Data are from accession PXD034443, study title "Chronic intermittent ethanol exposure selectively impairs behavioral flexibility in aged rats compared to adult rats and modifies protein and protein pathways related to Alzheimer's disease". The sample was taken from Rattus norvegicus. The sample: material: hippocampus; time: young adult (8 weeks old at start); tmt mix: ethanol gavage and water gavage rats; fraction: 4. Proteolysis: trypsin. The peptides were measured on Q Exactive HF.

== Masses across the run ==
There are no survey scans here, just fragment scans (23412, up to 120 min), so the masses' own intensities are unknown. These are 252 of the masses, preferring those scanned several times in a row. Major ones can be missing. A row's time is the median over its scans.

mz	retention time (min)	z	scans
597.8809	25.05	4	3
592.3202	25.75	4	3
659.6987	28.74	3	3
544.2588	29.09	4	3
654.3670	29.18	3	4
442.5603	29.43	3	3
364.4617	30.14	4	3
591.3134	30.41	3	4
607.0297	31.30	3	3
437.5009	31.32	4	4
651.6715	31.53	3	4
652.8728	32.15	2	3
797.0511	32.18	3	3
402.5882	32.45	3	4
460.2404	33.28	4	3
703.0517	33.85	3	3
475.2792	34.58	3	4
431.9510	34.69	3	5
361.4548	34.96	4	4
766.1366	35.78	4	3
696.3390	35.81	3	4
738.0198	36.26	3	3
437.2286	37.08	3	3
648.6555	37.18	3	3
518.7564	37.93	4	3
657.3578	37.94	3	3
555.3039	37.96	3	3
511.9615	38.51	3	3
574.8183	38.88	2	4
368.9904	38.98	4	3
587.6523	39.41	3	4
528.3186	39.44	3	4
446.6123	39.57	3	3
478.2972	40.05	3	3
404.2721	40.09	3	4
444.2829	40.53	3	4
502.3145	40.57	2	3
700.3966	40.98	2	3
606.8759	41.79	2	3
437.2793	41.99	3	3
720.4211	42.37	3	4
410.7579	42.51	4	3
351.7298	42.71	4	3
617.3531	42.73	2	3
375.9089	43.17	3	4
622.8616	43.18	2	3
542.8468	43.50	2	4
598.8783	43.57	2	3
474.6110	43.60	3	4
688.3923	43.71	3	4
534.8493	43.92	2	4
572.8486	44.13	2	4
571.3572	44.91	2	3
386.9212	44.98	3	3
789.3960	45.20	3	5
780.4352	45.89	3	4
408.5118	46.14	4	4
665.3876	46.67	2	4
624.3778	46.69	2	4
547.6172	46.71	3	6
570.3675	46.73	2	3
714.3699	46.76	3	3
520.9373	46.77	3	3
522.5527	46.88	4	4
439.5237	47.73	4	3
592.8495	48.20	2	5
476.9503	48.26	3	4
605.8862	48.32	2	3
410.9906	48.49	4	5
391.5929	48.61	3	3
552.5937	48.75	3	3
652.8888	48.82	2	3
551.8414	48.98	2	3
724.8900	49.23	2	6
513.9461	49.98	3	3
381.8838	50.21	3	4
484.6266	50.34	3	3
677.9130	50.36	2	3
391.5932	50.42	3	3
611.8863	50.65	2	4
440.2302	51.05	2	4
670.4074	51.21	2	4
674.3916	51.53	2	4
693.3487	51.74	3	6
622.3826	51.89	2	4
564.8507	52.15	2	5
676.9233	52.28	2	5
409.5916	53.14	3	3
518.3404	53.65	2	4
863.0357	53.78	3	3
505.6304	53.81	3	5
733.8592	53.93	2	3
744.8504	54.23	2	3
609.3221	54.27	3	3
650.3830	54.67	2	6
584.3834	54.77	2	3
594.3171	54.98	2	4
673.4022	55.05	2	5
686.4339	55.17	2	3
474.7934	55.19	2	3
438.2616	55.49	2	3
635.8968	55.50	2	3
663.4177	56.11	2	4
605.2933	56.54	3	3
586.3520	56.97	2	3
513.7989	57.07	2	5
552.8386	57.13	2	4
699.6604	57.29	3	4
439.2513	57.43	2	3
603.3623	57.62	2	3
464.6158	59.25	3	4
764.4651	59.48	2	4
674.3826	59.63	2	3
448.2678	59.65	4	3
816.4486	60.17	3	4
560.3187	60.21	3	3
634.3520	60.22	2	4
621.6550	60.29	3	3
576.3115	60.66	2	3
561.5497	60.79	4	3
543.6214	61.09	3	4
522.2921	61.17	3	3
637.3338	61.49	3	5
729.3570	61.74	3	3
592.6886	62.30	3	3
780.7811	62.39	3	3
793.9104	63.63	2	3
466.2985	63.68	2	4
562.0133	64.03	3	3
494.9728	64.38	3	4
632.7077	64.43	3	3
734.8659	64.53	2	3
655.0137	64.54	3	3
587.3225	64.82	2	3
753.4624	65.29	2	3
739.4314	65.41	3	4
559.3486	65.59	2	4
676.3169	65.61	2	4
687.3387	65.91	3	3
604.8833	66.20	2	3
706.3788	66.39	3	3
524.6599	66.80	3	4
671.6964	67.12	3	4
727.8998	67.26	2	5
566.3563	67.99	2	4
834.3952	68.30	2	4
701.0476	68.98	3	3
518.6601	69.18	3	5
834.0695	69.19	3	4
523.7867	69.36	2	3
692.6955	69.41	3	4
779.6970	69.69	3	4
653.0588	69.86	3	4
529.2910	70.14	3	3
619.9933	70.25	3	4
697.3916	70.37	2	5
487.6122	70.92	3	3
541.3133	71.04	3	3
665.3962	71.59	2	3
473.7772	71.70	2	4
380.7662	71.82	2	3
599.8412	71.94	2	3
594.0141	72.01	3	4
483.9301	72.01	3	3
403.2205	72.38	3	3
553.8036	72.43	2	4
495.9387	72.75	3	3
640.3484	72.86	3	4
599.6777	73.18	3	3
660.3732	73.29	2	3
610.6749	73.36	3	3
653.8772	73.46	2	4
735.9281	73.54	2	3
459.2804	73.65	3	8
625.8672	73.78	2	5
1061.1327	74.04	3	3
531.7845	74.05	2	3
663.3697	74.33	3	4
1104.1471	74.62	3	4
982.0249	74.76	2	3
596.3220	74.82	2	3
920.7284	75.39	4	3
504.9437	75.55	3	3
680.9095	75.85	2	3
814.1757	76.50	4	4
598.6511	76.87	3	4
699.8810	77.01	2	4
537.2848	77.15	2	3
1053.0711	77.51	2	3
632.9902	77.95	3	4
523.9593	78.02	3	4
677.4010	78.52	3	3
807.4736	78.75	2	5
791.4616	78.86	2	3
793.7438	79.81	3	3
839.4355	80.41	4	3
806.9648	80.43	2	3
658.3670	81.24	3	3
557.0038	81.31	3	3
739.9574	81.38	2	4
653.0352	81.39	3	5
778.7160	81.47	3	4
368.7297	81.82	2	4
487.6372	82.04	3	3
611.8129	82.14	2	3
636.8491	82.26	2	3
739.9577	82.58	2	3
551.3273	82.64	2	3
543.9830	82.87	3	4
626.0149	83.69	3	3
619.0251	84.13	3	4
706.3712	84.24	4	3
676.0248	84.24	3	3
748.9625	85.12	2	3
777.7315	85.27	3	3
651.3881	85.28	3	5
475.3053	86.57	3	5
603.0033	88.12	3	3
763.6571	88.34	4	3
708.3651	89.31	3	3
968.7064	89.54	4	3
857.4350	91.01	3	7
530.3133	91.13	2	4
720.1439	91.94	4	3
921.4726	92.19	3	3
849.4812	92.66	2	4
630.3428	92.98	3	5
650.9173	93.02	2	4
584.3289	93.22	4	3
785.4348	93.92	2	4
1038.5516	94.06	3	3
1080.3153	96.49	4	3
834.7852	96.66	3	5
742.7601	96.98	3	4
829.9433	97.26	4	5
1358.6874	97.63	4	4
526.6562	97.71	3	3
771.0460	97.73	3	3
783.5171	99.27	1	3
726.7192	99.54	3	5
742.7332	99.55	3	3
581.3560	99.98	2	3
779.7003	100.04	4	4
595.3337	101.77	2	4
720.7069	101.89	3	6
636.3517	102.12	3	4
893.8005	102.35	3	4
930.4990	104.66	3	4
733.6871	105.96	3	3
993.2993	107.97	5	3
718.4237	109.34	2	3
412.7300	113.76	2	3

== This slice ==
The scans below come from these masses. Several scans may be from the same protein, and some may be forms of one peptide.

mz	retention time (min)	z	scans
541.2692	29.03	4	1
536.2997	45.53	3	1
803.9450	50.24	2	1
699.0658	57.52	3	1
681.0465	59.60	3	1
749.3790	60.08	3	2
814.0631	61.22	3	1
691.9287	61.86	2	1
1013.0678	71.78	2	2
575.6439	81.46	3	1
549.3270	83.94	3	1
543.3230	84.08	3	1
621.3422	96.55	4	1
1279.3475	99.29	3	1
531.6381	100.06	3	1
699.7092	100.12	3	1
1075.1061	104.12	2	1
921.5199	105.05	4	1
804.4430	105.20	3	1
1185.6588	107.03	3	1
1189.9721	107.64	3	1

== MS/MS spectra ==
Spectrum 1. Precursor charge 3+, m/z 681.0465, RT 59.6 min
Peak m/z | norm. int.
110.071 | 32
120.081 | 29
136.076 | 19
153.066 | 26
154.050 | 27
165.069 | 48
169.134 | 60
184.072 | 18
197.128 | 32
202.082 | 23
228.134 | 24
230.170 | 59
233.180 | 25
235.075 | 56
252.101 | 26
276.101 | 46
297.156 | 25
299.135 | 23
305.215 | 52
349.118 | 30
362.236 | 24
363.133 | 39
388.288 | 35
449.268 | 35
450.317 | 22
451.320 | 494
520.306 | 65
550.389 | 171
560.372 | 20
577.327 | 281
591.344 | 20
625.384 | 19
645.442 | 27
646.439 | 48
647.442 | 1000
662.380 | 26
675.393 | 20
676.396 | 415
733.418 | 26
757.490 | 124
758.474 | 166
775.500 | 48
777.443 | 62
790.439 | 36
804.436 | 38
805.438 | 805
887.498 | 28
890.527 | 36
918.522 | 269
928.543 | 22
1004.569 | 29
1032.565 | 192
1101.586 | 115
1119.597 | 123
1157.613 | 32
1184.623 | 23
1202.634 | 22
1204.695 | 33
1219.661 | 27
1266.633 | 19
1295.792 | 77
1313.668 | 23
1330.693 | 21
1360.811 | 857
Peaks accounted for: 647.442 [y3]; 805.438 [b6]; 451.320 [y1]; 676.396 [b5]; 577.327 [b4]; 918.522 [b7]; 1032.565 [b8]; 550.389 [y2]; 758.474 [y4-NH3]; 757.490 [y4-H2O]; 1119.597 [b9]; 1101.586 [b9-H2O]; 520.306 [b3]; 777.443 [a6]; 169.134 [PV-CO internal]; 235.075 [SM[+15.9949] internal]; 305.215 [tag ion]; 775.500 [y4]; 276.101 [M[+15.9949]Q internal]; 363.133 [SM[+15.9949]Q internal]; 890.527 [a7]; 449.268 [b2]; 197.128 [PV internal]; 349.118 [NSM[+15.9949] internal]; 1004.569 [a8]; 1219.661 [y8-NH3]; 362.236 [b1]; 228.134 [LN internal]; 202.082 [NS internal]; 1202.634 [b10-CH4SO]; 1330.693 [b11-CH4SO]; 1266.633 [b10]; 184.072 [NS-H2O internal]
Peptide candidates:
1) [+304.2071]-GSAGVELNSM[+15.9949]QPVK[+304.2071]: very high, 99%
Source protein: Solute carrier family 2, facilitated glucose transporter member 3 (Slc2a3, Q07647)
Probable co-eluting peptide: [+304.2071]-TGQAAGFSYTDANK[+304.2071], charge 3, m/z 680.36; its peaks: 591.344 [b3]; 662.380 [b4]; 733.418 [b5]; 790.439 [b6]

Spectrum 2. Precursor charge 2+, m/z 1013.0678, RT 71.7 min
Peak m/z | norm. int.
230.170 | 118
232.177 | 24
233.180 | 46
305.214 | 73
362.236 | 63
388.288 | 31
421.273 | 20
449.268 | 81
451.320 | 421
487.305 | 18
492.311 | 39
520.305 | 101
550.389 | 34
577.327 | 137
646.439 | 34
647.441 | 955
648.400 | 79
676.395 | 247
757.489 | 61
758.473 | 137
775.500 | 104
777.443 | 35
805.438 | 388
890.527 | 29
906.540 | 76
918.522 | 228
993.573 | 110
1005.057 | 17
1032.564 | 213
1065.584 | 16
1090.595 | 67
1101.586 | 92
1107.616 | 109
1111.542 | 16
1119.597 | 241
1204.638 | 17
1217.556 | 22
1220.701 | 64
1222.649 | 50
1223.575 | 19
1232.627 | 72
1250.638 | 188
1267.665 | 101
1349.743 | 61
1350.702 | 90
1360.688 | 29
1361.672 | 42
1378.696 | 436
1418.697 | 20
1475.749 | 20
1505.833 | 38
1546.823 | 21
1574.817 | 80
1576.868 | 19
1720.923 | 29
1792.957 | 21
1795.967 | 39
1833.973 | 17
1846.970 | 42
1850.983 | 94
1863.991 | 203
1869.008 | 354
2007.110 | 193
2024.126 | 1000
Compared with scan 1, the neutral mass is about 16.00 Da lighter. The peaks in common include scan 1's b6, b7, b8, b9, y1, y2, y3 and y4. Shifted by that mass: scan 1's b10 to 1250.638.
Peaks accounted for: 647.441 [y3]; 1378.696 [b11]; 451.320 [y1]; 805.438 [b6]; 676.395 [b5]; 1119.597 [b9]; 918.522 [b7]; 1032.564 [b8]; 1250.638 [b10]; 577.327 [b4]; 758.473 [y4-NH3]; 993.573 [y6]; 1107.616 [y7]; 775.500 [y4]; 520.305 [b3]; 1101.586 [b9-H2O]; 1350.702 [a11]; 449.268 [b2]; 1574.817 [b13]; 648.400 [a5]; 906.540 [y5]; 305.214 [tag ion]; 1232.627 [b10-H2O]; 1090.595 [y7-NH3]; 1220.701 [y8]; 362.236 [b1]; 1349.743 [y9]; 757.489 [y4-H2O]; 1222.649 [a10]; 1361.672 [b11-NH3]; 492.311 [a3]; 1505.833 [y11]; 777.443 [a6]; 550.389 [y2]; 1360.688 [b11-H2O]; 890.527 [a7]; 1546.823 [a13]; 1475.749 [b12]; 421.273 [a2]; 1576.868 [y12]
Peptide candidates:
1) [+304.2071]-GSAGVELNSMQPVK[+304.2071]: very high, 99%
Source protein: Solute carrier family 2, facilitated glucose transporter member 3 (Slc2a3, Q07647)

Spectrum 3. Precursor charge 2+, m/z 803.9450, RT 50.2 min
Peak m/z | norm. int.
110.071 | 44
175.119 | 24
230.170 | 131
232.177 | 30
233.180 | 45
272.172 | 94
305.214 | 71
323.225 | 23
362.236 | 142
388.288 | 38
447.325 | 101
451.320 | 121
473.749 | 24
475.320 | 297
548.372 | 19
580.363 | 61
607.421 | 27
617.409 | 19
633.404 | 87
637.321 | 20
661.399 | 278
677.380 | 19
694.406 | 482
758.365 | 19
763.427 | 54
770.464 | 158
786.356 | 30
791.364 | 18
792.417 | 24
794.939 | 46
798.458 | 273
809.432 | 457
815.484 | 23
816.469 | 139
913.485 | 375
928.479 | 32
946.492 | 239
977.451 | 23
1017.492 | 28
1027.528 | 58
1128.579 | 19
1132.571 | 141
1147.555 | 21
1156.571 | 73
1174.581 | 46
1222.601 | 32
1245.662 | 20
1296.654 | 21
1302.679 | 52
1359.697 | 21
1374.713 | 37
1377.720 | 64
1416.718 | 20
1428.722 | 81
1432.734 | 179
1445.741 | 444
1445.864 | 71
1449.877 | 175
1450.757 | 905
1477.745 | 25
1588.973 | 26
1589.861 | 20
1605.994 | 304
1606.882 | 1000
Peaks accounted for: 1606.882 [parent]; 694.406 [y3]; 809.432 [y4]; 913.485 [b5]; 475.320 [b2]; 661.399 [b3]; 798.458 [b4]; 946.492 [y5]; 770.464 [a4]; 362.236 [b1]; 1132.571 [y6]; 451.320 [y1]; 447.325 [a2]; 633.404 [a3]; 1156.571 [b7]; 305.214 [tag ion]; 580.363 [y2]; 1027.528 [b6]; 794.939 [parent-H2O++]; 110.071 [imm. H]; 928.479 [y5-H2O]; 473.749 [y5++]; 1245.662 [y7]; 677.380 [y3-NH3]; 1128.579 [a7]
Peptide candidates:
1) [+304.2071]-GIWHN[+0.9840]NEK[+304.2071]: very high, 99%
Source protein: Creatine kinase U-type, mitochondrial (Ckmt1, P25809)

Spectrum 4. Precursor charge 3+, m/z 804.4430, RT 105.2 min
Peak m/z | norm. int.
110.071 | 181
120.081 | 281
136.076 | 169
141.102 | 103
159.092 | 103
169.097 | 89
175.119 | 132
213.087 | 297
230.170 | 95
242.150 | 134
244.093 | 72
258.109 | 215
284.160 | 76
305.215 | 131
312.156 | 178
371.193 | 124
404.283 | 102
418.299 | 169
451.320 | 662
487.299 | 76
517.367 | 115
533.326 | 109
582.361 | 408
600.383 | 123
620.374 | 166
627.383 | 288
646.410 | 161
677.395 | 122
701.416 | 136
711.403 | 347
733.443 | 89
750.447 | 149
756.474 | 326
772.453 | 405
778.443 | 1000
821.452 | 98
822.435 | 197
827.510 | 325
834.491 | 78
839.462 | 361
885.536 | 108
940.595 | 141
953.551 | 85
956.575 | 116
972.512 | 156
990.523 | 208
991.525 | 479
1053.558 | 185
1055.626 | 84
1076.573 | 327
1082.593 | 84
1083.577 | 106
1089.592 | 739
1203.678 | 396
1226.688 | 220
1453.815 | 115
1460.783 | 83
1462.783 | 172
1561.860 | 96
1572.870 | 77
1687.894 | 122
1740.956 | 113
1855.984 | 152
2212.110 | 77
Peaks accounted for: 778.443 [b4]; 1089.592 [b7]; 451.320 [y1]; 582.361 [y2]; 839.462 [y4]; 711.403 [y3]; 990.523 [b6]; 822.435 [y4-NH3]; 312.156 [PDV internal]; 418.299 [b1]; 620.374 [b2]; 972.512 [b6-H2O]; 750.447 [a4]; 305.215 [tag ion]; 371.193 [IQE internal]; 677.395 [b3]; 159.092 [imm. W]; 821.452 [y4-H2O]; 1572.870 [b11]
Peptide candidates:
1) [+304.2071]-LW[+15.9949]GTPDVIQEIQEMK[+304.2071]: high, 90%
Source protein: Solute carrier family 2, facilitated glucose transporter member 3 (Slc2a3, Q07647)

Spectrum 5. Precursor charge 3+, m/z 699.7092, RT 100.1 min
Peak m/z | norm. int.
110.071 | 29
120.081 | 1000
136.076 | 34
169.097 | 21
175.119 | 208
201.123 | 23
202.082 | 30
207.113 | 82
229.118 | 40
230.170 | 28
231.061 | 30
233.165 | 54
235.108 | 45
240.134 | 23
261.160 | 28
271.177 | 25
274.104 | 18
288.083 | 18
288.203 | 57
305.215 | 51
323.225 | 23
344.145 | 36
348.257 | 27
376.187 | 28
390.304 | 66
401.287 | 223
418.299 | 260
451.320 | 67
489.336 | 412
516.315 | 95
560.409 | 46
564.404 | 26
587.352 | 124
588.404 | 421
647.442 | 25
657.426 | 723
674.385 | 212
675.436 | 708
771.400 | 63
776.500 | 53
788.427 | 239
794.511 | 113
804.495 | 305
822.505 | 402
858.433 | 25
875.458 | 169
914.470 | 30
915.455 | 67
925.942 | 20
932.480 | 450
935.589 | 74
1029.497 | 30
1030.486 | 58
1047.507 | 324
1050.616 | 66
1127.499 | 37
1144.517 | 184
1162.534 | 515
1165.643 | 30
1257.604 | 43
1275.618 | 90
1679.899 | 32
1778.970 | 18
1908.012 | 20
Peaks accounted for: 120.081 [imm. F]; 657.426 [b4-H2O]; 675.436 [b4]; 1162.534 [y11]; 932.480 [y9]; 588.404 [b3]; 489.336 [b2]; 822.505 [b5]; 1047.507 [y10]; 804.495 [b5-H2O]; 418.299 [b1]; 788.427 [y7]; 401.287 [y3]; 674.385 [y6]; 175.119 [y1]; 1144.517 [y11-H2O]; 875.458 [y8]; 587.352 [y5]; 794.511 [a5]; 516.315 [y4]; 1275.618 [y12]; 207.113 [SF-CO internal]; 935.589 [b6]; 915.455 [y9-NH3]; 1050.616 [b7]; 390.304 [a1]; 771.400 [y7-NH3]; 1030.486 [y10-NH3]; 288.203 [y2]; 233.165 [FL-CO internal]; 305.215 [tag ion]; 560.409 [a3]; 235.108 [SF internal]; 1257.604 [y12-H2O]; 229.118 [LD internal]; 344.145 [LDD internal]; 914.470 [y9-H2O]; 1165.643 [b8]; 1029.497 [y10-H2O]; 231.061 [DD internal]; 202.082 [SN internal]; 261.160 [FL internal]; 376.187 [FLD internal]; 271.177 [y2-NH3]; 858.433 [y8-NH3]; 647.442 [a4]; 201.123 [LD-CO internal]; 274.104 [SAD internal]; 288.083 [DDG internal]
Peptide candidates:
1) [+304.2071]-IAVSFLDDGSNSADLIR: very high, 99%
Source protein: RNA-binding protein 45 (Rbm45, Q8CFD1)

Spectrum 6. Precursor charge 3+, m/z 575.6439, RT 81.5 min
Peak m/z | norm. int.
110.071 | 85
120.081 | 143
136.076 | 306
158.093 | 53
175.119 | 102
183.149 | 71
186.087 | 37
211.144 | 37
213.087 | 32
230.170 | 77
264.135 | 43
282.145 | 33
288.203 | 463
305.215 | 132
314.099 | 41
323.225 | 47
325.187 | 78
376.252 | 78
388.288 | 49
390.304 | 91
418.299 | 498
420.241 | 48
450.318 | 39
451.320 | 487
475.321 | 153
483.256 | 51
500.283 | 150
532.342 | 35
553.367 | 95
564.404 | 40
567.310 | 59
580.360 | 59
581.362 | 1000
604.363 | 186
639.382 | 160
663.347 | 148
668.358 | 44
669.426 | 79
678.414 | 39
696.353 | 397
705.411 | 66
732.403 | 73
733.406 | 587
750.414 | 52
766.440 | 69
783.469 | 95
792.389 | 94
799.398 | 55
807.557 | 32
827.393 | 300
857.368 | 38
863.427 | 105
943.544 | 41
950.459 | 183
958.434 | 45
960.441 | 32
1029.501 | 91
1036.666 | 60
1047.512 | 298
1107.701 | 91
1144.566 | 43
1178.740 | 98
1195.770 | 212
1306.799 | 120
Peaks accounted for: 581.362 [b2]; 418.299 [b1]; 288.203 [y2]; 136.076 [imm. Y]; 1047.512 [y9]; 950.459 [y8]; 500.283 [y4]; 663.347 [y5]; 305.215 [tag ion]; 863.427 [y7]; 175.119 [y1]; 553.367 [a2]; 792.389 [y6]; 390.304 [a1]; 1029.501 [y9-H2O]; 158.093 [y1-NH3]; 483.256 [y4-NH3]; 264.135 [PPS-H2O internal]; 1144.566 [y10]; 678.414 [b3]; 282.145 [PPS internal]; 213.087 [PD internal]
Peptide candidates:
1) [+304.2071]-LYPPSAEYPDLR: very high, 99%
Source protein: Creatine kinase U-type, mitochondrial (Ckmt1, P25809)

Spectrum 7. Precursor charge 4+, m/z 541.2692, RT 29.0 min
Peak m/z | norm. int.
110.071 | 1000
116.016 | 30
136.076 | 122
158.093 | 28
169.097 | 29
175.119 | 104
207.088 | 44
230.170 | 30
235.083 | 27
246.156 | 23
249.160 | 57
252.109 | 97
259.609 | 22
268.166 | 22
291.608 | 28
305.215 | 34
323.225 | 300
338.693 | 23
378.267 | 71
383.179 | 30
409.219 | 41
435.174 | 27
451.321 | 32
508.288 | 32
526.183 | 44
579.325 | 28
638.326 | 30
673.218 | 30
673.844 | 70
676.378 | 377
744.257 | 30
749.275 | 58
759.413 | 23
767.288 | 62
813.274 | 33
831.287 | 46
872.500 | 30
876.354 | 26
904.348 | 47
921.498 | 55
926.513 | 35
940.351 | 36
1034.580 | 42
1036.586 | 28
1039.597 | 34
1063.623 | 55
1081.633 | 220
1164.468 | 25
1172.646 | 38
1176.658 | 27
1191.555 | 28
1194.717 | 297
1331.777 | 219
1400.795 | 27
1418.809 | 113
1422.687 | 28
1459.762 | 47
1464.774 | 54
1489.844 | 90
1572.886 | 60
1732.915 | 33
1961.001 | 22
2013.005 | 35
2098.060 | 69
Peaks accounted for: 110.071 [imm. H]; 676.378 [y6]; 136.076 [imm. Y]; 175.119 [y1]; 409.219 [y3]; 305.215 [tag ion]; 508.288 [y4]; 872.500 [y8-H2O]; 1422.687 [b10-CH4SO]; 158.093 [y1-NH3]; 579.325 [y5]; 759.413 [y7-H2O]; 338.693 [y6++]; 246.156 [y2]; 268.166 [PAV internal]
Peptide candidates:
1) [+304.2071]-HNNC[+57.0215]M[+15.9949]ASHLTPAVYAR: high, 90%
Source protein: Creatine kinase U-type, mitochondrial (Ckmt1, P25809)

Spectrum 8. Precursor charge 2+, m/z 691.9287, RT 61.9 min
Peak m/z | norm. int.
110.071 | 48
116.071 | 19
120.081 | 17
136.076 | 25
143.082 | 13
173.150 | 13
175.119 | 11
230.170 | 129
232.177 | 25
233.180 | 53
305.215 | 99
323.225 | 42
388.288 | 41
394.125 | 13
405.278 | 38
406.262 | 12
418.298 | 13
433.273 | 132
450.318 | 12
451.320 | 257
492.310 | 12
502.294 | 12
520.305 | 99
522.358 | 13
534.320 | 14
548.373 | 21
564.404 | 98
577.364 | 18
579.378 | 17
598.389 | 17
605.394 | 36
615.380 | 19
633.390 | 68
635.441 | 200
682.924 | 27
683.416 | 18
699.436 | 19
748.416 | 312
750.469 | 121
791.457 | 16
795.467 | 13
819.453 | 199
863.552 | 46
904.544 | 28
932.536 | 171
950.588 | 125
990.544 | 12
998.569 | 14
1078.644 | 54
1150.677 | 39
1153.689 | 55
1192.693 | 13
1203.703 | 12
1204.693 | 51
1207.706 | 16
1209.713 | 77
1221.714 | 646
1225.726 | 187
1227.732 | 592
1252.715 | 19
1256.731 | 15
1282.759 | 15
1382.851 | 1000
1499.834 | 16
Peaks accounted for: 1382.851 [parent]; 748.416 [b4]; 451.320 [y1]; 635.441 [y3]; 819.453 [b5]; 932.536 [b6]; 433.273 [b1]; 950.588 [y6]; 750.469 [y4]; 305.215 [tag ion]; 520.305 [b2]; 564.404 [y2]; 633.390 [b3]; 863.552 [y5]; 405.278 [a1]; 605.394 [a3]; 904.544 [a6]; 682.924 [parent-H2O++]; 615.380 [b3-H2O]; 683.416 [parent-NH3++]; 791.457 [a5]; 502.294 [b2-H2O]; 492.310 [a2]
Peptide candidates:
1) [+304.2071]-QSIDALK[+304.2071]: very high, 99%
Source protein: Eukaryotic translation initiation factor 5B (Eif5b, B2GUV7)

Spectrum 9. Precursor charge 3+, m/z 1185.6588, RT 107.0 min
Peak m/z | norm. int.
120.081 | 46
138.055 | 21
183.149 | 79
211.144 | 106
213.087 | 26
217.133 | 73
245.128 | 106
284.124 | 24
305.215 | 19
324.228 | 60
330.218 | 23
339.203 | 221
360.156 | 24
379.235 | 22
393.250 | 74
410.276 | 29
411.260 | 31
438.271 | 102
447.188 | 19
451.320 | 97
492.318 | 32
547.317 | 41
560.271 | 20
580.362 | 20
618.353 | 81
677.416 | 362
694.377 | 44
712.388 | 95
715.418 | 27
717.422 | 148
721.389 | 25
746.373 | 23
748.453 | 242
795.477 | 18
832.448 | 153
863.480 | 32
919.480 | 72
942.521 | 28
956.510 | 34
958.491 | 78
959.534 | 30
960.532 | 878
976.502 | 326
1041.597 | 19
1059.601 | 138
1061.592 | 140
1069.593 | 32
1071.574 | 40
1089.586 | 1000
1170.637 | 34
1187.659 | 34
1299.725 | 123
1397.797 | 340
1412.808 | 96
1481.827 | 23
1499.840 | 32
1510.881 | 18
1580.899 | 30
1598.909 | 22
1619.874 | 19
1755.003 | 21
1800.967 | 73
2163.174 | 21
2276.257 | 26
Peaks accounted for: 1089.586 [b9]; 960.532 [y6]; 677.416 [y3]; 1397.797 [y10]; 976.502 [b8]; 748.453 [y4]; 339.203 [PLQ internal]; 832.448 [b6]; 717.422 [b5]; 1061.592 [a9]; 1059.601 [y7]; 1299.725 [b11]; 245.128 [PF internal]; 211.144 [IP internal]; 438.271 [PLQV internal]; 451.320 [y1]; 1412.808 [b12]; 618.353 [b4]; 183.149 [IP-CO internal]; 958.491 [b8-H2O]; 1800.967 [b16]; 217.133 [PF-CO internal]; 919.480 [b7]; 324.228 [IPL internal]; 120.081 [imm. F]; 547.317 [b3]; 1071.574 [b9-H2O]; 1170.637 [y8-NH3]; 1187.659 [y8]; 863.480 [y5]; 1499.840 [b13]; 411.260 [PLLS internal]; 1580.899 [b14-H2O]; 942.521 [y6-H2O]; 213.087 [DP internal]; 360.156 [DPF internal]; 284.124 [PDA internal]; 1481.827 [b13-H2O]; 1598.909 [b14]; 1755.003 [y13]; 580.362 [y2]; 305.215 [tag ion]; 1041.597 [y7-H2O]; 447.188 [SDPF internal]; 1510.881 [y11]
Peptide candidates:
1) [+304.2071]-GGQAVDSGIPLLSVSDPFIPLQVPDAPEK[+304.2071]: very high, 99%
Source protein: AP2-associated protein kinase 1 (Aak1, P0C1X8)

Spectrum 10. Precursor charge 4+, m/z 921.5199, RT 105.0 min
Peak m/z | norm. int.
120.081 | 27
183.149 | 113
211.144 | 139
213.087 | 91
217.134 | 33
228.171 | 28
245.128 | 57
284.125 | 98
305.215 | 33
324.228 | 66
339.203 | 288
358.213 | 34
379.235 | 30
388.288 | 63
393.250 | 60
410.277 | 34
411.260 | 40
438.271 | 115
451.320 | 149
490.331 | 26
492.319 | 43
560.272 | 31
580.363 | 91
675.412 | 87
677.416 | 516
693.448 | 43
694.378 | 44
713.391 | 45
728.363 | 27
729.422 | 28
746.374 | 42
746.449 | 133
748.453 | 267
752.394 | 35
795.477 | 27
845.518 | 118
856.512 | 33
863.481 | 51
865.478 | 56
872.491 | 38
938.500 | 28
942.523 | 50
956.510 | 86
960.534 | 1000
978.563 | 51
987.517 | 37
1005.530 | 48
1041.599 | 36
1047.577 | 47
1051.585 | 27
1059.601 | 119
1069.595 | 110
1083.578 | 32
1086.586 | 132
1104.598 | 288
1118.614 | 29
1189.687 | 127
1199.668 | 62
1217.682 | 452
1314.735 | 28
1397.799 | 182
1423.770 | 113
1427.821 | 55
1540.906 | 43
Compared with scan 9, this peptide measures about 128.10 Da heavier. The peaks in common include that scan's y1, y2, y3, y4, y5, y7 and y10. Moved by the same mass: scan 9's b3 to 675.412 (b4 here), b4 to 746.449 (b5 here), b5 to 845.518 (b6 here), b7 to 1047.577 (b8 here), b8 to 1104.598 (b9 here).
Peaks accounted for: 677.416 [y3]; 1217.682 [b10]; 1104.598 [b9]; 339.203 [PLQ internal]; 748.453 [y4]; 1397.799 [y10]; 451.320 [y1]; 211.144 [IP internal]; 746.449 [b5]; 1086.586 [b9-H2O]; 1189.687 [a10]; 1059.601 [y7]; 845.518 [b6]; 438.271 [PLQV internal]; 183.149 [IP-CO internal]; 284.125 [PDA internal]; 580.363 [y2]; 213.087 [DP internal]; 675.412 [b4]; 324.228 [IPL internal]; 1199.668 [b10-H2O]; 245.128 [PF internal]; 1427.821 [b12]; 863.481 [y5]; 1047.577 [b8]; 1540.906 [b13]; 411.260 [PLLS internal]; 1041.599 [y7-H2O]; 358.213 [PFI internal]; 217.134 [PF-CO internal]; 305.215 [tag ion]; 729.422 [b5-NH3]; 1314.735 [b11]; 120.081 [imm. F]; 490.331 [b2]
Peptide candidates:
1) K[+304.2071]GGQAVDSGIPLLSVSDPFIPLQVPDAPEK[+304.2071]: very high, 98%
Source protein: AP2-associated protein kinase 1 (Aak1, P0C1X8)

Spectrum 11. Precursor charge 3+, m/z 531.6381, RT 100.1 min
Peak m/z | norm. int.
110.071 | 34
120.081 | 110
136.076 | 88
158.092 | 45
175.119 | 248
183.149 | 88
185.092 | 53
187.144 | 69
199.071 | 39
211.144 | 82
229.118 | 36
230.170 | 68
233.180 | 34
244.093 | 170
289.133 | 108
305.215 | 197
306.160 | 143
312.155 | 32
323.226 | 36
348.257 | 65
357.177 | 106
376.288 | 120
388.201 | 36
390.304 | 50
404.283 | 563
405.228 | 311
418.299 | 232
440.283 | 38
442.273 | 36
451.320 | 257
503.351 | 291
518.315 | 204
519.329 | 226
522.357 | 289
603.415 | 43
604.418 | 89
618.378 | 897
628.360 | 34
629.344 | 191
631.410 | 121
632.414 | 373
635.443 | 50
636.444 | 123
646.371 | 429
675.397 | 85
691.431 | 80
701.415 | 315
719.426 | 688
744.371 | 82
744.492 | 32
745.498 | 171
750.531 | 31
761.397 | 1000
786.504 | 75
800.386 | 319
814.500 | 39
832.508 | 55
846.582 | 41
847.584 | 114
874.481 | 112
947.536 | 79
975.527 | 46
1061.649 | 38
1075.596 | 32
Peaks accounted for: 761.397 [y6]; 618.378 [b3]; 719.426 [b4]; 404.283 [b1]; 646.371 [y5]; 701.415 [b4-H2O]; 405.228 [y3]; 503.351 [b2]; 175.119 [y1]; 518.315 [y4]; 305.215 [tag ion]; 629.344 [y5-NH3]; 244.093 [DQ internal]; 306.160 [y2]; 376.288 [a1]; 874.481 [y7]; 289.133 [y2-NH3]; 357.177 [IDQ internal]; 744.371 [y6-NH3]; 691.431 [a4]; 947.536 [b6]; 832.508 [b5]; 975.527 [y8]; 158.092 [y1-NH3]; 814.500 [b5-H2O]; 229.118 [ID internal]; 388.201 [y3-NH3]; 1075.596 [b7]
Peptide candidates:
1) [+304.2071]-VVDTIDQLVMR: very high, 99%
Source protein: Splicing factor, arginine/serine-rich 14 (Predicted) (Sugp2, A6KA71)

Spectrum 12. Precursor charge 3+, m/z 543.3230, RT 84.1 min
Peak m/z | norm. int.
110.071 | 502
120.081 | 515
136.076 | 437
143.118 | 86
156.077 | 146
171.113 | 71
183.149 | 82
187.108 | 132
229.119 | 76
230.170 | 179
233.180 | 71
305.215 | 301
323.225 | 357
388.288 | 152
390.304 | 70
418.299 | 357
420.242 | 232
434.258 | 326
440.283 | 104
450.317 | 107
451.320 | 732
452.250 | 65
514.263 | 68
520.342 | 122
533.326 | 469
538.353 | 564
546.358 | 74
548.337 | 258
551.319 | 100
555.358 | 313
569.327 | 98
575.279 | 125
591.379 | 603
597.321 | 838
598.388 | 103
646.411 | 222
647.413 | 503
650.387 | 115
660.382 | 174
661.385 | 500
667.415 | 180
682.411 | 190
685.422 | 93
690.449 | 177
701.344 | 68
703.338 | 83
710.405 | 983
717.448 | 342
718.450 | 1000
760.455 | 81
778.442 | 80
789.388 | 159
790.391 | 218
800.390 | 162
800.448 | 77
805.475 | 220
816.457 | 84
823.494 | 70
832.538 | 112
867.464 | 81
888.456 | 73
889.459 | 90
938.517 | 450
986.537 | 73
Peaks accounted for: 710.405 [b3]; 597.321 [b2]; 451.320 [y1]; 591.379 [y3]; 938.517 [b5]; 136.076 [imm. Y]; 434.258 [b1]; 305.215 [tag ion]; 805.475 [y5]; 682.411 [a3]; 690.449 [y4]; 520.342 [y2]; 569.327 [a2]; 823.494 [b4]
Peptide candidates:
1) [+304.2071]-EYLIDVAS[-18.0106]K[+304.2071]: low, 60%
Source protein: Wolframin ER transmembrane glycoprotein (Wfs1, E9PT53), if the peptide is right

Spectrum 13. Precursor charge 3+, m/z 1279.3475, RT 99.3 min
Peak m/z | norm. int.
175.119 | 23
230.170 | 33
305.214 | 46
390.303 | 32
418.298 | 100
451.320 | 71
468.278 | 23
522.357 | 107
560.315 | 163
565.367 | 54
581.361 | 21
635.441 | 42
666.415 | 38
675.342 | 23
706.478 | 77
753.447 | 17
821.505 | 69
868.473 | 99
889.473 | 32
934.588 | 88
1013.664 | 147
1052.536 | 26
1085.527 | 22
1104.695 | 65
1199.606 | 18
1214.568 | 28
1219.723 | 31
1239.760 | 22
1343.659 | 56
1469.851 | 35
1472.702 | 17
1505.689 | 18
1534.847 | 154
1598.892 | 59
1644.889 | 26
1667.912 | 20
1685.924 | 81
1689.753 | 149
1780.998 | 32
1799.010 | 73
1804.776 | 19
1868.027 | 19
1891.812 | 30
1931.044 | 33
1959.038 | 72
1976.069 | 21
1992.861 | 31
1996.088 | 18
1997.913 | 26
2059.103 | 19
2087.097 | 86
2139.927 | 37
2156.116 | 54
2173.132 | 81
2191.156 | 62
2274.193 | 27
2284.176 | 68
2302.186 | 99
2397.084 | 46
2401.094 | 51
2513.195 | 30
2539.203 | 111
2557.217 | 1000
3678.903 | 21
Peaks accounted for: 1534.847 [y12]; 1013.664 [b3]; 522.357 [y2]; 2302.186 [b14]; 934.588 [y6]; 2087.097 [b12]; 1685.924 [b9]; 706.478 [y4]; 1799.010 [b10]; 1959.038 [b11]; 451.320 [y1]; 821.505 [y5]; 2284.176 [b14-H2O]; 1104.695 [y8]; 1598.892 [b8]; 2156.116 [b13-H2O]; 305.214 [tag ion]; 635.441 [y3]; 1469.851 [b7]; 1931.044 [a11]; 1780.998 [b10-H2O]; 1219.723 [y9]; 2274.193 [a14]; 1644.889 [y13-H2O]; 468.278 [b1]; 1239.760 [b5]; 581.361 [b2]; 1667.912 [b9-H2O]; 2059.103 [a12]
Peptide candidates:
1) [+304.2071]-YLK[+304.2071]PETEESLC[+57.0215]QSQPSMDGILDAIAK[+304.2071]: very high, 99%
Source protein: Exocyst complex component 3 (Exoc3, Q62825)

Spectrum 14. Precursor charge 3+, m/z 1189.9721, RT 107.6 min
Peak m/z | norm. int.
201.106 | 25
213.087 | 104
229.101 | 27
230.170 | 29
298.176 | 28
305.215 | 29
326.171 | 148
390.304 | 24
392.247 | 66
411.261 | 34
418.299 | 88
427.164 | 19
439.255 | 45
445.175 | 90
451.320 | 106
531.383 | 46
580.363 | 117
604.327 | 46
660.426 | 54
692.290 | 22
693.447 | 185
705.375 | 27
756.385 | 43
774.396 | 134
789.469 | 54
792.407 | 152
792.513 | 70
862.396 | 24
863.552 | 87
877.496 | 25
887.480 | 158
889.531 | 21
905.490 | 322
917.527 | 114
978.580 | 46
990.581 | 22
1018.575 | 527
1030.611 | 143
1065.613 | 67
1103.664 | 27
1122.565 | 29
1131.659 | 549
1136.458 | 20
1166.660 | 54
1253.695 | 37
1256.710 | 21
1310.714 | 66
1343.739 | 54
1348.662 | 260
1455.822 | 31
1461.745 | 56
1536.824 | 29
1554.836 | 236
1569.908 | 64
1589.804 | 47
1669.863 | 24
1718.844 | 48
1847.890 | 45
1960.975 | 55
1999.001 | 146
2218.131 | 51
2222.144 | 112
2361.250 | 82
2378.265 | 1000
Peaks accounted for: 1131.659 [b8]; 1018.575 [b7]; 905.490 [b6]; 1554.836 [y12]; 693.447 [y3]; 887.480 [b6-H2O]; 792.407 [b5]; 326.171 [LPD internal]; 1999.001 [y16]; 774.396 [b5-H2O]; 580.363 [y2]; 451.320 [y1]; 213.087 [PD internal]; 445.175 [PMTD internal]; 863.552 [y5]; 792.513 [y4]; 1065.613 [y7]; 1310.714 [y10]; 392.247 [b1]; 1569.908 [b12]; 1343.739 [b10]; 1166.660 [y8]; 604.327 [b3]; 978.580 [y6]; 439.255 [LLPD internal]; 1253.695 [y9]; 305.215 [tag ion]; 1536.824 [y12-H2O]; 705.375 [b4]; 1103.664 [a8]; 229.101 [PM internal]; 877.496 [a6]; 201.106 [PM-CO internal]; 1669.863 [y13]; 990.581 [a7]
Peptide candidates:
1) [+304.2071]-SPDTSLLLPDLLPMTDPFGSTSDAVIEK[+304.2071]: very high, 99%
Source protein: AP2-associated protein kinase 1 (Aak1, P0C1X8)

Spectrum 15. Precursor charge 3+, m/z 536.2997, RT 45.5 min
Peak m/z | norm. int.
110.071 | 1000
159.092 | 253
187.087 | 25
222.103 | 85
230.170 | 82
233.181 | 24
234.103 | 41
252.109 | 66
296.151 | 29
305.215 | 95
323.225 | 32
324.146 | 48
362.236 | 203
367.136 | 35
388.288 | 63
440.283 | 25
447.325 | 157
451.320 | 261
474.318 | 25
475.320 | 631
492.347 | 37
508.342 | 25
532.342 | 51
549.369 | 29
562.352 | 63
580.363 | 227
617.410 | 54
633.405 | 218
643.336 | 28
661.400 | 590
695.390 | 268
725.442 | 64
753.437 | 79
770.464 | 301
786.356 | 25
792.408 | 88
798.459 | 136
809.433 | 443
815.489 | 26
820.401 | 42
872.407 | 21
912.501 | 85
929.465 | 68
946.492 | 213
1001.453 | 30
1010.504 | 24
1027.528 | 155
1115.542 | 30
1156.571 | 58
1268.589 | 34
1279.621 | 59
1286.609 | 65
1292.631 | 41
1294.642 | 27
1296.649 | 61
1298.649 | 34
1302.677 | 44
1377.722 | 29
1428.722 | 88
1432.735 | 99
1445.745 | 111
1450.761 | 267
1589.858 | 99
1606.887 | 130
Same neutral mass as scan 3, in a different charge state, but 5 min earlier. A modification may sit on another residue here, which would move the fragments between the two sites. Recurring here: scan 3's b3, b4, b6, b7, y1, y2, y4 and y5.
Peaks accounted for: 110.071 [imm. H]; 475.320 [b2]; 661.400 [b3]; 809.433 [y4]; 770.464 [a4]; 695.390 [y3]; 451.320 [y1]; 159.092 [imm. W]; 580.363 [y2]; 633.405 [a3]; 946.492 [y5]; 362.236 [b1]; 447.325 [a2]; 1027.528 [b6]; 798.459 [b4]; 1606.887 [parent]; 305.215 [tag ion]; 792.408 [y4-NH3]; 912.501 [b5]; 929.465 [y5-NH3]; 252.109 [HN internal]; 562.352 [y2-H2O]; 1156.571 [b7]; 324.146 [WH internal]; 367.136 [HNN[+0.9840] internal]; 1115.542 [y6-NH3]; 296.151 [WH-CO internal]; 1010.504 [b6-NH3]
Peptide candidates:
1) [+304.2071]-GIWHNN[+0.9840]EK[+304.2071]: very high, 99%
Source protein: Creatine kinase U-type, mitochondrial (Ckmt1, P25809)

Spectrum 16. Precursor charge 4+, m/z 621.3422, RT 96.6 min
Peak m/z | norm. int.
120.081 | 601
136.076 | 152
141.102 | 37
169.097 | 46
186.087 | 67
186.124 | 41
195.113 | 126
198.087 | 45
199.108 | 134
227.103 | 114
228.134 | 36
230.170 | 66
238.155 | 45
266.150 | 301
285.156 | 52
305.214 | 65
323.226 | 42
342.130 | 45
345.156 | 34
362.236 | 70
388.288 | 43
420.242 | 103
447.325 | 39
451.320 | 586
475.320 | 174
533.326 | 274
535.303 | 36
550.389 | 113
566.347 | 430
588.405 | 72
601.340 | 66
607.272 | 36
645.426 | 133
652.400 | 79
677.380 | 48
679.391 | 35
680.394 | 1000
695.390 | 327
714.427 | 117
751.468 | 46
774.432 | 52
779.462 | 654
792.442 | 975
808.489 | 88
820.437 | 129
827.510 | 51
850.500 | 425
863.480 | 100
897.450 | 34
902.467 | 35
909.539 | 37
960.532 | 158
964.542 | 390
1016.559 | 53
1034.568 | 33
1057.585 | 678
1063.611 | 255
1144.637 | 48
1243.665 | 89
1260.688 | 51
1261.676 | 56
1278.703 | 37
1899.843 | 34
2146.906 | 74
Peaks accounted for: 680.394 [b3]; 792.442 [y4]; 1057.585 [y7]; 779.462 [b4]; 120.081 [imm. F]; 451.320 [y1]; 566.347 [y2]; 850.500 [b5]; 964.542 [b6]; 695.390 [y3]; 266.150 [PPA internal]; 533.326 [b2]; 1063.611 [b7]; 960.532 [y6]; 199.108 [PE-CO internal]; 195.113 [PP internal]; 227.103 [PE internal]; 420.242 [b1]; 863.480 [y5]; 652.400 [a3]; 186.087 [AN internal]; 305.214 [tag ion]; 1261.676 [b9-NH3]; 285.156 [VAN internal]; 774.432 [y4-H2O]; 1260.688 [b9-H2O]; 677.380 [y3-H2O]; 751.468 [a4]; 169.097 [PA internal]; 342.130 [PED internal]; 141.102 [PA-CO internal]; 1278.703 [b9]; 607.272 [PPAPED internal]; 228.134 [VQ internal]
Peptide candidates:
1) [+304.2071]-DLFVANVQSFPPAPEDK[+304.2071]: very high, 99%
Source protein: Beta-arrestin-1 (Arrb1, P29066)

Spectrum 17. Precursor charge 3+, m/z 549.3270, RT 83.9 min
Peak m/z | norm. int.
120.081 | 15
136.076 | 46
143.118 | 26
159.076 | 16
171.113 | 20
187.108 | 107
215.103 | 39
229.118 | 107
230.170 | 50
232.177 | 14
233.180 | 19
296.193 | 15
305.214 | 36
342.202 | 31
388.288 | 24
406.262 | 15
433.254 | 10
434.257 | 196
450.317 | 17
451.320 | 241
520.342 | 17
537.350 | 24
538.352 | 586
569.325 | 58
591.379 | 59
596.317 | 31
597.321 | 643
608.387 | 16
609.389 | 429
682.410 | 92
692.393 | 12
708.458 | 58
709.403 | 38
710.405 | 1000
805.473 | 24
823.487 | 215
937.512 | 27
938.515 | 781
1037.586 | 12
Peaks accounted for: 710.405 [b3]; 938.515 [b5]; 597.321 [b2]; 538.352 [y2]; 609.389 [y3]; 451.320 [y1]; 823.487 [b4]; 434.257 [b1]; 187.108 [DV-CO internal]; 229.118 [ID internal]; 682.410 [a3]; 591.379 [y3-H2O]; 708.458 [y4]; 569.325 [a2]; 136.076 [imm. Y]; 215.103 [DV internal]; 305.214 [tag ion]; 342.202 [LID internal]; 143.118 [VA-CO internal]; 805.473 [b4-H2O]; 171.113 [VA internal]; 520.342 [y2-H2O]; 159.076 [AS internal]; 406.262 [a1]; 296.193 [y3-H2O++]; 692.393 [b3-H2O]; 1037.586 [b6]
Peptide candidates:
1) [+304.2071]-EYLIDVASK[+304.2071]: very high, 99%
Source protein: Wolframin ER transmembrane glycoprotein (Wfs1, E9PT53)

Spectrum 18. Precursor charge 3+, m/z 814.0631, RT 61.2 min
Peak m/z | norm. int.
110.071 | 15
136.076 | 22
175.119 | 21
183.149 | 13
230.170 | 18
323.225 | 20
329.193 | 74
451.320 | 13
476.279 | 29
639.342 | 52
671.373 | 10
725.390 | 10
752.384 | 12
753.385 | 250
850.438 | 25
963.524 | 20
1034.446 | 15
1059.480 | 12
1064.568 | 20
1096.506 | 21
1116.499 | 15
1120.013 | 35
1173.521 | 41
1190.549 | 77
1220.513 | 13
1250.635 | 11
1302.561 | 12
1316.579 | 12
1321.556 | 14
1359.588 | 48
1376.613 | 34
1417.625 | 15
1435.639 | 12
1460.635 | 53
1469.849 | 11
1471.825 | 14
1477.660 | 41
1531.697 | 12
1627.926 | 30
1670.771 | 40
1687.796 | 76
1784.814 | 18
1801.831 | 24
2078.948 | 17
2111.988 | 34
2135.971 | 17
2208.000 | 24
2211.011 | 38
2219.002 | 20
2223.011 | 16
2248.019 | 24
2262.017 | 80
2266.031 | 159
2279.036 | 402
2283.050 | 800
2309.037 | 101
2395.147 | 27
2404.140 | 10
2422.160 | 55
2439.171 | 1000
Peaks accounted for: 753.385 [b5]; 1190.549 [y11]; 1687.796 [y16]; 329.193 [y3]; 1460.635 [y14-NH3]; 639.342 [b4]; 1359.588 [y13-NH3]; 1173.521 [y11-NH3]; 1477.660 [y14]; 1670.771 [y16-NH3]; 2111.988 [b18]; 1376.613 [y13]; 476.279 [b3]; 850.438 [b6]; 1801.831 [y17]; 136.076 [imm. Y]; 175.119 [y1]; 1096.506 [b19-NH3++]; 1064.568 [b8]; 963.524 [b7]; 1784.814 [y17-NH3]; 2078.948 [y20]; 1116.499 [y10-NH3]; 1059.480 [y9-NH3]; 1302.561 [y12-NH3]; 1250.635 [b10]; 671.373 [y5]; 725.390 [a5]
Peptide candidates:
1) [+304.2071]-GGGYNPLTGEGGGTC[+57.0215]SWRPGR: very high, 99%
Source protein: Selenoprotein S (Selenos, Q8VHV8)

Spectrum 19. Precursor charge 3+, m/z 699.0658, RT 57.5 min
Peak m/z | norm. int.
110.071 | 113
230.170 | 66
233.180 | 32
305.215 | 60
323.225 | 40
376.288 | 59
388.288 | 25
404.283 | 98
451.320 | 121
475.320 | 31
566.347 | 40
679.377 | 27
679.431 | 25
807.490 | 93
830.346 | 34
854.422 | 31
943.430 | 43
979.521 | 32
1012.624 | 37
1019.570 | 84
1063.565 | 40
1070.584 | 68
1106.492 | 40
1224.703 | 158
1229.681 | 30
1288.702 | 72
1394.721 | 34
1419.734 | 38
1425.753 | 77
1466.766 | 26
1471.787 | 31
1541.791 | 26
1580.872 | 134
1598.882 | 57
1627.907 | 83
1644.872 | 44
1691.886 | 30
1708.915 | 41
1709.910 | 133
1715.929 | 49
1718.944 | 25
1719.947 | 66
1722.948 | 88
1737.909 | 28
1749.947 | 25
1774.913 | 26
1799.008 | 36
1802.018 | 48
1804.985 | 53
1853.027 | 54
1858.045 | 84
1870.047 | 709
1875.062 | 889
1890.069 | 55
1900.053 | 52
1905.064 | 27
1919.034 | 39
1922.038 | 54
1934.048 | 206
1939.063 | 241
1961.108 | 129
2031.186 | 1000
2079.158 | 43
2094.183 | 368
Peaks accounted for: 1224.703 [b9-CH4SO]; 1580.872 [b12-CH4SO]; 451.320 [y1]; 404.283 [b1]; 807.490 [y4]; 1019.570 [y6]; 1627.907 [y12-CH4SO]; 1288.702 [b9]; 305.215 [tag ion]; 376.288 [a1]; 1644.872 [b12]; 566.347 [y2]; 1012.624 [b7-CH4SO]; 475.320 [b2]; 679.377 [b4]; 679.431 [y3]
Peptide candidates:
1) [+304.2071]-VAGM[+15.9949]LQRPDQLDK[+304.2071]: high, 90%
Source protein: Exocyst complex component 3 (Exoc3, Q62825)

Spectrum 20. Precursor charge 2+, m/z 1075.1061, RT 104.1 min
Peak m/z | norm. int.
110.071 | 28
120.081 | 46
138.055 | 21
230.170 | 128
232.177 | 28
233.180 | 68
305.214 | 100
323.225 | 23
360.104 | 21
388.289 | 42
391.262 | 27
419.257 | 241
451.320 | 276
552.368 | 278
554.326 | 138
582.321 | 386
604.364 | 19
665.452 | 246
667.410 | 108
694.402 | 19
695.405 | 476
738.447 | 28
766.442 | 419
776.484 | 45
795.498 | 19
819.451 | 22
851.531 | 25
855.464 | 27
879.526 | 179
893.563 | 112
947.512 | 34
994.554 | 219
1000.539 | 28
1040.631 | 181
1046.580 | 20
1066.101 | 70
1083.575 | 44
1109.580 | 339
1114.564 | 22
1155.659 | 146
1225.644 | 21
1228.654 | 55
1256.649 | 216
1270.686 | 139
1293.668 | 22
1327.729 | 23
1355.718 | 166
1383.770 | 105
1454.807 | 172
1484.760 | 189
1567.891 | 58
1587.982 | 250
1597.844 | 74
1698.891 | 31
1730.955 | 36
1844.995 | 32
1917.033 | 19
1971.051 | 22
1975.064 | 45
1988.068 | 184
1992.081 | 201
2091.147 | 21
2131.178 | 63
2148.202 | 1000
Peaks accounted for: 695.405 [b3]; 766.442 [b4]; 582.321 [b2]; 1109.580 [b7]; 552.368 [y2]; 451.320 [y1]; 665.452 [y3]; 419.257 [b1]; 994.554 [b6]; 1256.649 [b8]; 1484.760 [b10]; 1040.631 [y6]; 879.526 [b5]; 1454.807 [y10]; 1355.718 [b9]; 1155.659 [y7]; 1270.686 [y8]; 554.326 [a2]; 893.563 [y5]; 667.410 [a3]; 1383.770 [y9]; 305.214 [tag ion]; 1597.844 [b11]; 1066.101 [parent-H2O++]; 1567.891 [y11]; 1228.654 [a8]; 120.081 [imm. F]; 776.484 [y4-H2O]; 1730.955 [y12]; 1698.891 [b12]; 738.447 [a4]; 391.262 [a1]; 851.531 [a5]; 1327.729 [a9]
Peptide candidates:
1) [+304.2071]-NYIALDDFVELTK[+304.2071]: very high, 99%
Source protein: Wolframin ER transmembrane glycoprotein (Wfs1, E9PT53)

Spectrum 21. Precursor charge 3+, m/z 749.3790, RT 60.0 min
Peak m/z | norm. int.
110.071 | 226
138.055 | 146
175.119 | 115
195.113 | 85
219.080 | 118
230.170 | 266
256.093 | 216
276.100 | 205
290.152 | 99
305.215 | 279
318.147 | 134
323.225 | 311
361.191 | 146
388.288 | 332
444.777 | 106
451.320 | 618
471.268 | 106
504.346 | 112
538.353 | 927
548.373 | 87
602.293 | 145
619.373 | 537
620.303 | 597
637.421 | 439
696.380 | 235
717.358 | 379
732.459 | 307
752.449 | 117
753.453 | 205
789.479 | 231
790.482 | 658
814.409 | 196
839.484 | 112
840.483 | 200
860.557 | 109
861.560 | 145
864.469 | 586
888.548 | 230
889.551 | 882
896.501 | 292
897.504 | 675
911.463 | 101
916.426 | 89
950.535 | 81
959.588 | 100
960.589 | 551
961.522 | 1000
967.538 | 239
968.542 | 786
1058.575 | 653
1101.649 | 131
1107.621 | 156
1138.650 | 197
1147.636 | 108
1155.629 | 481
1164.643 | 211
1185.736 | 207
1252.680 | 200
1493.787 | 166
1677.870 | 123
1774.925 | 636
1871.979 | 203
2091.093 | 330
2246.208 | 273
Peaks accounted for: 961.522 [y9]; 1058.575 [y10]; 1774.925 [y18]; 864.469 [y8]; 1155.629 [y11]; 696.380 [y6]; 256.093 [b3-H2O]; 1871.979 [y19]; 1252.680 [y12]; 1493.787 [y15]; 1677.870 [y17]; 175.119 [y1]; 471.268 [y4]
Peptide candidates:
1) [+42.0106]-SSGTPPPSPSGPPPPPAPQPQAR: very high, 99%
Source protein: Wolframin ER transmembrane glycoprotein (Wfs1, E9PT53)

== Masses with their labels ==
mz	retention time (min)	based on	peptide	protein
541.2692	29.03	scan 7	[+304.2071]-HNNC[+57.0215]M[+15.9949]ASHLTPAVYAR	Ckmt1
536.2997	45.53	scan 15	[+304.2071]-GIWHNN[+0.9840]EK[+304.2071]	Ckmt1
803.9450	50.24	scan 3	[+304.2071]-GIWHN[+0.9840]NEK[+304.2071]	Ckmt1
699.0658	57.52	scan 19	[+304.2071]-VAGM[+15.9949]LQRPDQLDK[+304.2071]	Exoc3
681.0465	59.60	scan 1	[+304.2071]-GSAGVELNSM[+15.9949]QPVK[+304.2071]	Slc2a3
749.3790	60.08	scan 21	[+42.0106]-SSGTPPPSPSGPPPPPAPQPQAR	Wfs1
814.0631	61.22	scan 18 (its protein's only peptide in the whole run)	[+304.2071]-GGGYNPLTGEGGGTC[+57.0215]SWRPGR	Selenos (rests on one peptide)
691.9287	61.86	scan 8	[+304.2071]-QSIDALK[+304.2071]	Eif5b
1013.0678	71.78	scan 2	[+304.2071]-GSAGVELNSMQPVK[+304.2071]	Slc2a3
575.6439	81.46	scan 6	[+304.2071]-LYPPSAEYPDLR	Ckmt1
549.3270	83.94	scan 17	[+304.2071]-EYLIDVASK[+304.2071]	Wfs1
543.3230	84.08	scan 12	[+304.2071]-EYLIDVAS[-18.0106]K[+304.2071] (uncertain)	Wfs1, if the peptide is right
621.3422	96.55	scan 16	[+304.2071]-DLFVANVQSFPPAPEDK[+304.2071]	Arrb1
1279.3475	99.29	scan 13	[+304.2071]-YLK[+304.2071]PETEESLC[+57.0215]QSQPSMDGILDAIAK[+304.2071]	Exoc3
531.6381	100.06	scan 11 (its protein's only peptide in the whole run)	[+304.2071]-VVDTIDQLVMR	Sugp2 (rests on one peptide)
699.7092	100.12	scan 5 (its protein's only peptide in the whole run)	[+304.2071]-IAVSFLDDGSNSADLIR	Rbm45 (rests on one peptide)
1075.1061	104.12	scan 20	[+304.2071]-NYIALDDFVELTK[+304.2071]	Wfs1
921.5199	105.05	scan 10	K[+304.2071]GGQAVDSGIPLLSVSDPFIPLQVPDAPEK[+304.2071]	Aak1
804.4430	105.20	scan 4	[+304.2071]-LW[+15.9949]GTPDVIQEIQEMK[+304.2071]	Slc2a3
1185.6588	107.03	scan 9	[+304.2071]-GGQAVDSGIPLLSVSDPFIPLQVPDAPEK[+304.2071]	Aak1
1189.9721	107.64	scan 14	[+304.2071]-SPDTSLLLPDLLPMTDPFGSTSDAVIEK[+304.2071]	Aak1

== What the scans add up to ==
- Scans 1, 2 and 4: 2 peptides of Solute carrier family 2, facilitated glucose transporter member 3 (Slc2a3, Q07647). These scans cover residues 229-243 and 474-487 of its 493 residues.
- Scans 3, 6, 7 and 15: 3 peptides of Creatine kinase U-type, mitochondrial (Ckmt1, P25809). These scans cover residues 47-58, 60-75 and 250-257 of its 418 residues.
- Scans 9, 10 and 14: 3 peptides of AP2-associated protein kinase 1 (Aak1, P0C1X8). These scans cover residues 762-791 and 798-825 of its 962 residues.
- Scans 13 and 19: 2 peptides of Exocyst complex component 3 (Exoc3, Q62825). These scans cover residues 26-38 and 521-546 of its 755 residues.
- Scans 17, 20 and 21: 3 peptides of Wolframin ER transmembrane glycoprotein (Wfs1, E9PT53). These scans cover residues 55-77, 294-306 and 356-364 of its 943 residues. Scan 12 may belong here too.